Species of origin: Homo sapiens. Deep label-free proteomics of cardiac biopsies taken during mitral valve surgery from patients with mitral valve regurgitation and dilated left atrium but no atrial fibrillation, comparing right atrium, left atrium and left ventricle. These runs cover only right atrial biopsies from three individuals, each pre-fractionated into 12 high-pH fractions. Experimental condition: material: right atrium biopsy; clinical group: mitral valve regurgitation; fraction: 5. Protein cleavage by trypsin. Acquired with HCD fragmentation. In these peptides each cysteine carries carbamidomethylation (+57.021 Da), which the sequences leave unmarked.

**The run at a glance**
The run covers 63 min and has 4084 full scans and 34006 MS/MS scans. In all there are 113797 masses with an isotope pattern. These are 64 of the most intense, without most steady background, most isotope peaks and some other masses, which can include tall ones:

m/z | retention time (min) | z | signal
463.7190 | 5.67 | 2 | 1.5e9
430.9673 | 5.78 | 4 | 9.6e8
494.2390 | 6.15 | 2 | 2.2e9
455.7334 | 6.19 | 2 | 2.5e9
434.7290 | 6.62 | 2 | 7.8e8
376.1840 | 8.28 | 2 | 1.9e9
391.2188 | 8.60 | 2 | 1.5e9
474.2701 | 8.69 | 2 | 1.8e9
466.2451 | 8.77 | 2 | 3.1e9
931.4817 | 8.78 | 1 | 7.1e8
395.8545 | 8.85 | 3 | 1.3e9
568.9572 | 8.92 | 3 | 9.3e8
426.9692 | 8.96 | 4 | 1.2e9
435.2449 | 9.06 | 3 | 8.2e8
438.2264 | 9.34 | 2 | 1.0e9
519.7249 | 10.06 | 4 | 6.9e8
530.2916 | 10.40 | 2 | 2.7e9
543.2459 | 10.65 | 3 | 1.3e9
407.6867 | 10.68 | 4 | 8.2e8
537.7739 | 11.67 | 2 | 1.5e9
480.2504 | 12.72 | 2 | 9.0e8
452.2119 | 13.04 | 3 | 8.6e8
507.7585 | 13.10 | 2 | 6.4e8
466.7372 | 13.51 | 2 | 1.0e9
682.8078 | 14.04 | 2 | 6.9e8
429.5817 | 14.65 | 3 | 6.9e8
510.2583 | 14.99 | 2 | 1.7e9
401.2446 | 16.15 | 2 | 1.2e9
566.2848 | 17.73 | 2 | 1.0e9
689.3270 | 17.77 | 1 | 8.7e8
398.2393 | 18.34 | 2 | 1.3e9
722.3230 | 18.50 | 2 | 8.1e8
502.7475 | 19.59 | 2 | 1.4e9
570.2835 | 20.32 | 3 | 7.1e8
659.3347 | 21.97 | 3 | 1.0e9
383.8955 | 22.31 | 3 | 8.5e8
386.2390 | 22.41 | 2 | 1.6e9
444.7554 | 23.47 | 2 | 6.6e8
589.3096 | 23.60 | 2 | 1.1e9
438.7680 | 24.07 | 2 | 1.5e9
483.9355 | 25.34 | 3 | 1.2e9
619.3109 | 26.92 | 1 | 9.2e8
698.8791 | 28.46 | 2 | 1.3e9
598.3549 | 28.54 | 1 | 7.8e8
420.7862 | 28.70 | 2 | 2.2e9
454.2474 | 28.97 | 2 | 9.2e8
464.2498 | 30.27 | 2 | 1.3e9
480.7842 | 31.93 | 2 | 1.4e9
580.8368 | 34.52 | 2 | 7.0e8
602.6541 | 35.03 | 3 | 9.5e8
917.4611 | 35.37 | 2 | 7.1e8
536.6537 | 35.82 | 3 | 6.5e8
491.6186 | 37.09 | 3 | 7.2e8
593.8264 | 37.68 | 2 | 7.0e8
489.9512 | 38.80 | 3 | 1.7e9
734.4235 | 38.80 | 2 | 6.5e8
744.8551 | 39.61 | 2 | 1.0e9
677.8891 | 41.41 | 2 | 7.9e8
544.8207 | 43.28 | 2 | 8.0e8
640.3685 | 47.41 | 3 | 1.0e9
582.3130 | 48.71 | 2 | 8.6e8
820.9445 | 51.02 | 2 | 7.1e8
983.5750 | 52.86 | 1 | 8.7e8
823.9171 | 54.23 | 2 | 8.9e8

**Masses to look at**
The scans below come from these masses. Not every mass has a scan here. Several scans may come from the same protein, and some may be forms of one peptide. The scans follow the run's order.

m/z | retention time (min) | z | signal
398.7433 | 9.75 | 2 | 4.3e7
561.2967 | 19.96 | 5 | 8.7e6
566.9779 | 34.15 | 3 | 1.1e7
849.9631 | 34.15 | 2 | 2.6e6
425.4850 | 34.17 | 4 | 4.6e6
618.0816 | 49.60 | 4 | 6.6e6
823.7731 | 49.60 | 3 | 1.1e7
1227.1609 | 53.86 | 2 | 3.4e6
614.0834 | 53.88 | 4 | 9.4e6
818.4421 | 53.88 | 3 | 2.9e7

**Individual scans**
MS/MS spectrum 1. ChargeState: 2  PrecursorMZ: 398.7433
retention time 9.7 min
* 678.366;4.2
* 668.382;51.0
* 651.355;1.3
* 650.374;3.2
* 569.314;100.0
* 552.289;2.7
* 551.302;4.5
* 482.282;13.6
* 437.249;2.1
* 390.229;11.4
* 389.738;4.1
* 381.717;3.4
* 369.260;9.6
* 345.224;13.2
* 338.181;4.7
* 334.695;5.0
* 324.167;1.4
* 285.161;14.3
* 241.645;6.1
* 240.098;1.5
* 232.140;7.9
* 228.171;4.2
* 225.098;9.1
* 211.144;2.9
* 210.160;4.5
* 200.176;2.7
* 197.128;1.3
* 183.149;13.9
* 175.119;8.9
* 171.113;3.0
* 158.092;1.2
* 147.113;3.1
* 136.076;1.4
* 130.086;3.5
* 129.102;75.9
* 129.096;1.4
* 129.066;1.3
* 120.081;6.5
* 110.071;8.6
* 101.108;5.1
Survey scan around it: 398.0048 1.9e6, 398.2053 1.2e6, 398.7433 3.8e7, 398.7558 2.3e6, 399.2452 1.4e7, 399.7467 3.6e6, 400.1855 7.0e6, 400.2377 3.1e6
Plausible peptides: {"KVSHIGR": "99%"}
Ions assigned: 175.12 (y1+) | 232.14 (y2+) | 345.22 (y3+) | 482.28 (y4+) | 241.65 (y4++) | 569.31 (y5+) | 285.16 (y5++) | 668.38 (y6+) | 334.70 (y6++) | 228.17 (b2+) | 158.09 (y1-NH3+) | 551.30 (y5-H2O+) | 552.29 (y5-NH3+) | 650.37 (y6-H2O+) | 651.36 (y6-NH3+) | 210.16 (b2-H2O+) | 211.14 (b2-NH3+) | 101.11 (a1+) | 200.18 (a2+) | 389.74 (p-H2O++) | 390.23 (p-NH3++) | 171.11 (int IG) | 225.10 (int SH) | 324.17 (int VSH) | 338.18 (int SHI) | 437.25 (int VSHI) | 110.07 (imm. H)

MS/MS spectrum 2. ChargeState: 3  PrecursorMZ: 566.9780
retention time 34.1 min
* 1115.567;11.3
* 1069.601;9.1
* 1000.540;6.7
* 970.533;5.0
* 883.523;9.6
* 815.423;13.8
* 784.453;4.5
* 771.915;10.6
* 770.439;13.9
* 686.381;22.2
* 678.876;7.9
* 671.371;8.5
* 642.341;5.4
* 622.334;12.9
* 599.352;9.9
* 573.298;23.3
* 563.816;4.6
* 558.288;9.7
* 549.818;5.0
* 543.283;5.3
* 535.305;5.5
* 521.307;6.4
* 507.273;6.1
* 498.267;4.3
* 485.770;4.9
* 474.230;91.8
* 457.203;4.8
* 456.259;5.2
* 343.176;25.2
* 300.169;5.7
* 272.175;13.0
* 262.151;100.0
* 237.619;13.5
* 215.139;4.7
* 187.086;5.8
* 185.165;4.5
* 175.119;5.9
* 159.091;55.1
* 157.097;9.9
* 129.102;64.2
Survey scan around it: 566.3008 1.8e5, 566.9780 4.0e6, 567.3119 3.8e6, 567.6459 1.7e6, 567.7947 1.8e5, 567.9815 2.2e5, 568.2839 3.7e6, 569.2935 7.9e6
Plausible peptides: {"GVWLKN(deam)GKELVPDSR": "99%"}
Ions assigned: 175.12 (y1+) | 262.15 (y2+) | 474.23 (y4+) | 237.62 (y4++) | 573.30 (y5+) | 686.38 (y6+) | 815.42 (y7+) | 1000.54 (y9+) | 1115.57 (y10+) | 558.29 (y10++) | 622.33 (y11++) | 678.88 (y12++) | 771.92 (y13++) | 157.10 (b2+) | 343.18 (b3+) | 456.26 (b4+) | 507.27 (b9++) | 563.82 (b10++) | 457.20 (y4-NH3+) | 498.27 (b9-H2O++) | 129.10 (a2+) | 272.18 (int WL-CO) | 300.17 (int WL) | 159.09 (imm. W)

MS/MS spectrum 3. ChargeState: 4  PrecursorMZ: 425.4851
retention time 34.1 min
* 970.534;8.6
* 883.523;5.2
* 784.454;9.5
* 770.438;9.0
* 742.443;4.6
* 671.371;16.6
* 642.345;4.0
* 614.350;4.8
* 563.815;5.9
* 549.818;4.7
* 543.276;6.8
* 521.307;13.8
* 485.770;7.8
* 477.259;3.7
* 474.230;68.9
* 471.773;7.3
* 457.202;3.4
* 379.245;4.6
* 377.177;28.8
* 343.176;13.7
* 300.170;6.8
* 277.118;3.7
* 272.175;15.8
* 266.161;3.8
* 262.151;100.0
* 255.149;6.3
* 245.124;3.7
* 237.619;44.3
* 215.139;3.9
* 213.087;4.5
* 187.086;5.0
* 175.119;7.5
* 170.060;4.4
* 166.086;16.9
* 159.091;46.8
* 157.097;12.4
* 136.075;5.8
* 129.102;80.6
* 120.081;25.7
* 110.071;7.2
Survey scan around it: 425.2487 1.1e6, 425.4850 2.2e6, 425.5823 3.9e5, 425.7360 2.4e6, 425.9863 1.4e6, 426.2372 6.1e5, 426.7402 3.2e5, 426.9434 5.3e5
Same neutral mass as scan 2, at another charge and at about the same time. Recurring here: that scan's b2+, b3+, b10++, y1+, y2+, y4+ and y4++.
Plausible peptides: {"GVWLKN(deam)GKELVPDSR": "85%", "something unlisted": "15%"}
Ions assigned: 175.12 (y1+) | 262.15 (y2+) | 377.18 (y3+) | 474.23 (y4+) | 237.62 (y4++) | 157.10 (b2+) | 343.18 (b3+) | 563.82 (b10++) | 245.12 (y2-NH3+) | 457.20 (y4-NH3+) | 129.10 (a2+) | 213.09 (int PD) | 272.18 (int WL-CO) | 300.17 (int WL) | 159.09 (imm. W)

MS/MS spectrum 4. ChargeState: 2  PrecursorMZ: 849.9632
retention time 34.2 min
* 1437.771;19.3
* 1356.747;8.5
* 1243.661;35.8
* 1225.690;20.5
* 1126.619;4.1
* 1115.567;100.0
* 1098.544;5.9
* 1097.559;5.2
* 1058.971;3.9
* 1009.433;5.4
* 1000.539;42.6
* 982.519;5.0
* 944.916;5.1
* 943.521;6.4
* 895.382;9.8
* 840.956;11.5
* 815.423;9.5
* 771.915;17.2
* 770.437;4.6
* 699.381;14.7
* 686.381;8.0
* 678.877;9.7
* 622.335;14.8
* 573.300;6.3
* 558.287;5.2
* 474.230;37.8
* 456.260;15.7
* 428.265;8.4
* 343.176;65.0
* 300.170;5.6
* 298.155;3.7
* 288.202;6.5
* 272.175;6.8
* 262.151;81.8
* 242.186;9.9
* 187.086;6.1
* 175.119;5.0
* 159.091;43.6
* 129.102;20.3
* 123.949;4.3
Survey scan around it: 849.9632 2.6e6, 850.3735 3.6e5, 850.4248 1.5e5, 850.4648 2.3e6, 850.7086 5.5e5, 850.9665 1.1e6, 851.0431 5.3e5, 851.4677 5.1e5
The same neutral mass as scan 2, in a different charge state and at about the same time. The peaks in common include scan 2's y6+, y7+, y9+, y10+, y10++, y11++, y12++ and y13++.
Plausible peptides: {"GVWLKN(deam)GKELVPDSR": "99%"}
Ions assigned: 175.12 (y1+) | 262.15 (y2+) | 474.23 (y4+) | 573.30 (y5+) | 686.38 (y6+) | 815.42 (y7+) | 943.52 (y8+) | 1000.54 (y9+) | 1115.57 (y10+) | 558.29 (y10++) | 1243.66 (y11+) | 622.34 (y11++) | 1356.75 (y12+) | 678.88 (y12++) | 771.92 (y13++) | 343.18 (b3+) | 456.26 (b4+) | 699.38 (b6+) | 1126.62 (b10+) | 1225.69 (b11+) | 1437.77 (b13+) | 1097.56 (y10-H2O+) | 1098.54 (y10-NH3+) | 129.10 (a2+) | 428.27 (a4+) | 840.96 (p-H2O++) | 242.19 (int LK) | 272.18 (int WL-CO) | 300.17 (int WL) | 159.09 (imm. W)

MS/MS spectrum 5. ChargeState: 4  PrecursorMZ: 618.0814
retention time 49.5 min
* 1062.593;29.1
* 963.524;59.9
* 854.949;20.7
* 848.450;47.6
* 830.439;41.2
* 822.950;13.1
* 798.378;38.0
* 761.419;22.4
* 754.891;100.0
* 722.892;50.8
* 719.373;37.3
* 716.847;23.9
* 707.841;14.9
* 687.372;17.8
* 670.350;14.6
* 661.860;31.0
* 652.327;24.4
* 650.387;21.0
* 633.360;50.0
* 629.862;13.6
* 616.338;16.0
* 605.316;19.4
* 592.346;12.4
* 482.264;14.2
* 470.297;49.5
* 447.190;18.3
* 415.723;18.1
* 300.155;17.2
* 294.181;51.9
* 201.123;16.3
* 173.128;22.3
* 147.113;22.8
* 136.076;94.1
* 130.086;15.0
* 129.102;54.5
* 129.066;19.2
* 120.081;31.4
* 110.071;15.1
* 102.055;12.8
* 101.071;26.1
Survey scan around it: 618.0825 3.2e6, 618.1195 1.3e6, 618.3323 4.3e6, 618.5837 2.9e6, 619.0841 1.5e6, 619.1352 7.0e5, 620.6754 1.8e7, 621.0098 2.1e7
Plausible peptides: {"KLEVYQSIADLM(ox)VGAKDQAVFK": "99%"}
Ions assigned: 147.11 (y1+) | 294.18 (y2+) | 592.35 (y5+) | 963.52 (y9+) | 482.26 (y9++) | 1062.59 (y10+) | 605.32 (y11++) | 661.86 (y12++) | 719.37 (y13++) | 754.89 (y14++) | 854.95 (y16++) | 470.30 (b4+) | 633.36 (b5+) | 761.42 (b6+) | 848.45 (b7+) | 129.10 (y1-H2O+) | 130.09 (y1-NH3+) | 629.86 (y12-CH4SO++) | 687.37 (y13-CH4SO++) | 722.89 (y14-CH4SO++) | 822.95 (y16-CH4SO++) | 616.34 (b5-NH3+) | 830.44 (b7-H2O+) | 415.72 (b7-H2O++) | 129.07 (int GA) | 173.13 (int SI-CO) | 201.12 (int SI) | 300.16 (int IAD) | 447.19 (int ADLM(ox)) | 101.07 (imm. Q) | 102.06 (imm. E) | 120.08 (imm. F) | 136.08 (imm. Y)

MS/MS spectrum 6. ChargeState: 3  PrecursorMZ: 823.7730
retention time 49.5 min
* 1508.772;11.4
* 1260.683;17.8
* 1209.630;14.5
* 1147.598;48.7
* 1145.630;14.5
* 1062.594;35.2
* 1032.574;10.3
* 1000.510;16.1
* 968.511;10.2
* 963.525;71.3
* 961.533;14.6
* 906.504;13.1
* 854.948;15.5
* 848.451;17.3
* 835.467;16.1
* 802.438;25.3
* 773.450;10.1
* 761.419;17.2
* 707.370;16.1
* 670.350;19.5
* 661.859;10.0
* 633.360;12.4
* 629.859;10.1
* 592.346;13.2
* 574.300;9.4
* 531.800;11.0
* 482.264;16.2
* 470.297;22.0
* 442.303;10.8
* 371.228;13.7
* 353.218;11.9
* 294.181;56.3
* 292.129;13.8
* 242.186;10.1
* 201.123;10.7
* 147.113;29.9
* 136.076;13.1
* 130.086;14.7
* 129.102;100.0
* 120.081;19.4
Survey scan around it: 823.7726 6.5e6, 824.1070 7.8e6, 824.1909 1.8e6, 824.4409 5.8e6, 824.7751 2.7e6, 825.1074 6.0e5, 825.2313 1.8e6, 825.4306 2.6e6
The same neutral mass as scan 5, at another charge and at about the same time. Recurring here: that scan's y1+, y2+, y5+, y9+, y9++, y10+, y12++ and y16++.
Plausible peptides: {"KLEVYQSIADLM(ox)VGAKDQAVFK": "99%"}
Ions assigned: 147.11 (y1+) | 294.18 (y2+) | 592.35 (y5+) | 707.37 (y6+) | 835.47 (y7+) | 906.50 (y8+) | 963.53 (y9+) | 482.26 (y9++) | 1062.59 (y10+) | 531.80 (y10++) | 1209.63 (y11+) | 661.86 (y12++) | 1508.77 (y14+) | 854.95 (y16++) | 1000.51 (y18++) | 242.19 (b2+) | 371.23 (b3+) | 470.30 (b4+) | 633.36 (b5+) | 761.42 (b6+) | 848.45 (b7+) | 961.53 (b8+) | 1032.57 (b9+) | 1147.60 (b10+) | 574.30 (b10++) | 1260.68 (b11+) | 129.10 (y1-H2O+) | 130.09 (y1-NH3+) | 1145.63 (y11-CH4SO+) | 629.86 (y12-CH4SO++) | 968.51 (y18-CH4SO++) | 353.22 (b3-H2O+) | 442.30 (a4+) | 802.44 (p-CH4SO+++) | 201.12 (int SI) | 292.13 (int YQ) | 120.08 (imm. F) | 136.08 (imm. Y)

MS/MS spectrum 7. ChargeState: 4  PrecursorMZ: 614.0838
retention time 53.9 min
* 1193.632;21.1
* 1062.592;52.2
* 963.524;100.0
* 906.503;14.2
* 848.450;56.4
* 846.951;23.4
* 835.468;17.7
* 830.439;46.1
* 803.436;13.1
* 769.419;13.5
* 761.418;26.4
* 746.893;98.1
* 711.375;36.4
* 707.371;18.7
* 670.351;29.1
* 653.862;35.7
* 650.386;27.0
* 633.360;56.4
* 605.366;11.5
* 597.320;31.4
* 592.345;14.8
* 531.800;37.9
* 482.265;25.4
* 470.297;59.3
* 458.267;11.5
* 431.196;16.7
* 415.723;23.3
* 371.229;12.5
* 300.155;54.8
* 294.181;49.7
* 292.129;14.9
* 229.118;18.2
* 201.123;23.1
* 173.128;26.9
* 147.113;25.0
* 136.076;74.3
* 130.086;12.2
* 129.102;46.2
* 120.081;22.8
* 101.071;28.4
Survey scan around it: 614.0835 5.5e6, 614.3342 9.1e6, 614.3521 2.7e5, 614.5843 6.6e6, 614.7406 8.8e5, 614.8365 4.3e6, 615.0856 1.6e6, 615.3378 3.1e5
Compared with scan 5, the neutral mass is about 15.99 Da lighter. The peaks in common include that scan's b6+, b7+, y1+, y2+, y5+, y9+, y9++ and y10+. Moved by the same mass, divided by the ion's charge: scan 5's y11++ to 597.32, y12++ to 653.86, y13++ to 711.38, y14++ to 746.89, y16++ to 846.95.
Plausible peptides: {"KLEVYQSIADLMVGAKDQAVFK": "99%"}
Ions assigned: 147.11 (y1+) | 294.18 (y2+) | 592.35 (y5+) | 707.37 (y6+) | 835.47 (y7+) | 906.50 (y8+) | 963.52 (y9+) | 482.27 (y9++) | 1062.59 (y10+) | 531.80 (y10++) | 1193.63 (y11+) | 597.32 (y11++) | 653.86 (y12++) | 711.38 (y13++) | 746.89 (y14++) | 803.44 (y15++) | 846.95 (y16++) | 371.23 (b3+) | 470.30 (b4+) | 633.36 (b5+) | 761.42 (b6+) | 848.45 (b7+) | 129.10 (y1-H2O+) | 130.09 (y1-NH3+) | 830.44 (b7-H2O+) | 415.72 (b7-H2O++) | 605.37 (a5+) | 173.13 (int SI-CO) | 201.12 (int SI) | 229.12 (int EV) | 292.13 (int YQ) | 300.16 (int IAD) | 431.20 (int ADLM) | 101.07 (imm. Q) | 120.08 (imm. F) | 136.08 (imm. Y)

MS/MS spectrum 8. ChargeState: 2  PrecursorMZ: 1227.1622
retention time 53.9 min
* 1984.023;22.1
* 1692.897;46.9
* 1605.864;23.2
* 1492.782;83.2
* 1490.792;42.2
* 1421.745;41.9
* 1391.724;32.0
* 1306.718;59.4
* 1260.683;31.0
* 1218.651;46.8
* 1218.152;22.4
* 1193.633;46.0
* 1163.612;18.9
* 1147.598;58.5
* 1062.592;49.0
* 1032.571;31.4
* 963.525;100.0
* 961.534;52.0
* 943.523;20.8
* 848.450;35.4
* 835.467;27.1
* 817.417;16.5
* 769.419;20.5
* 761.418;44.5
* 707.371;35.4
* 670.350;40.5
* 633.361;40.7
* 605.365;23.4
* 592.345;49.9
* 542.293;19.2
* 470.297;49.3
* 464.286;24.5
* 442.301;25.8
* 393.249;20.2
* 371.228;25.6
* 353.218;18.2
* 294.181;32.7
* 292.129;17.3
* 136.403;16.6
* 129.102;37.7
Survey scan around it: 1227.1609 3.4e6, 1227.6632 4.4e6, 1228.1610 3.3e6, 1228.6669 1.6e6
The same neutral mass as scan 7, at another charge and at about the same time. Recurring here: scan 7's b7+, y2+, y5+, y6+, y7+, y9+, y10+ and y11+.
Plausible peptides: {"KLEVYQSIADLMVGAKDQAVFK": "99%"}
Ions assigned: 294.18 (y2+) | 393.25 (y3+) | 464.29 (y4+) | 592.35 (y5+) | 707.37 (y6+) | 835.47 (y7+) | 963.53 (y9+) | 1062.59 (y10+) | 1193.63 (y11+) | 1306.72 (y12+) | 1421.75 (y13+) | 1492.78 (y14+) | 1605.86 (y15+) | 1692.90 (y16+) | 1984.02 (y18+) | 371.23 (b3+) | 470.30 (b4+) | 633.36 (b5+) | 761.42 (b6+) | 848.45 (b7+) | 961.53 (b8+) | 1032.57 (b9+) | 1147.60 (b10+) | 1260.68 (b11+) | 1391.72 (b12+) | 1490.79 (b13+) | 129.10 (y1-H2O+) | 353.22 (b3-H2O+) | 943.52 (b8-H2O+) | 442.30 (a4+) | 605.37 (a5+) | 1218.15 (p-H2O++) | 1218.65 (p-NH3++) | 292.13 (int YQ)

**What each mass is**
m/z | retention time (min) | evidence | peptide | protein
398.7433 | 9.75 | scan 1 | KVSHIGR | MYBPC3
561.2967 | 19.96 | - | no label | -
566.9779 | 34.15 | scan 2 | GVWLKN(deam)GKELVPDSR | MYBPC3
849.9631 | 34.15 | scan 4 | GVWLKN(deam)GKELVPDSR | MYBPC3
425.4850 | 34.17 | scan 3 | GVWLKN(deam)GKELVPDSR | MYBPC3
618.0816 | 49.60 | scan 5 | KLEVYQSIADLM(ox)VGAKDQAVFK | MYBPC3
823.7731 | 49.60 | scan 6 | KLEVYQSIADLM(ox)VGAKDQAVFK | MYBPC3
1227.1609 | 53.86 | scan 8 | KLEVYQSIADLMVGAKDQAVFK | MYBPC3
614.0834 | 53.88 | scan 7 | KLEVYQSIADLMVGAKDQAVFK | MYBPC3
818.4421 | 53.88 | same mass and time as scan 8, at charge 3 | KLEVYQSIADLMVGAKDQAVFK | MYBPC3

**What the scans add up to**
- Scans 1, 2, 3, 4, 5, 6, 7 and 8: 3 peptides of Myosin-binding protein C, cardiac-type (MYBPC3, Q14896). These scans cover residues 544-565, 575-589 and 591-597 of its 1274 residues.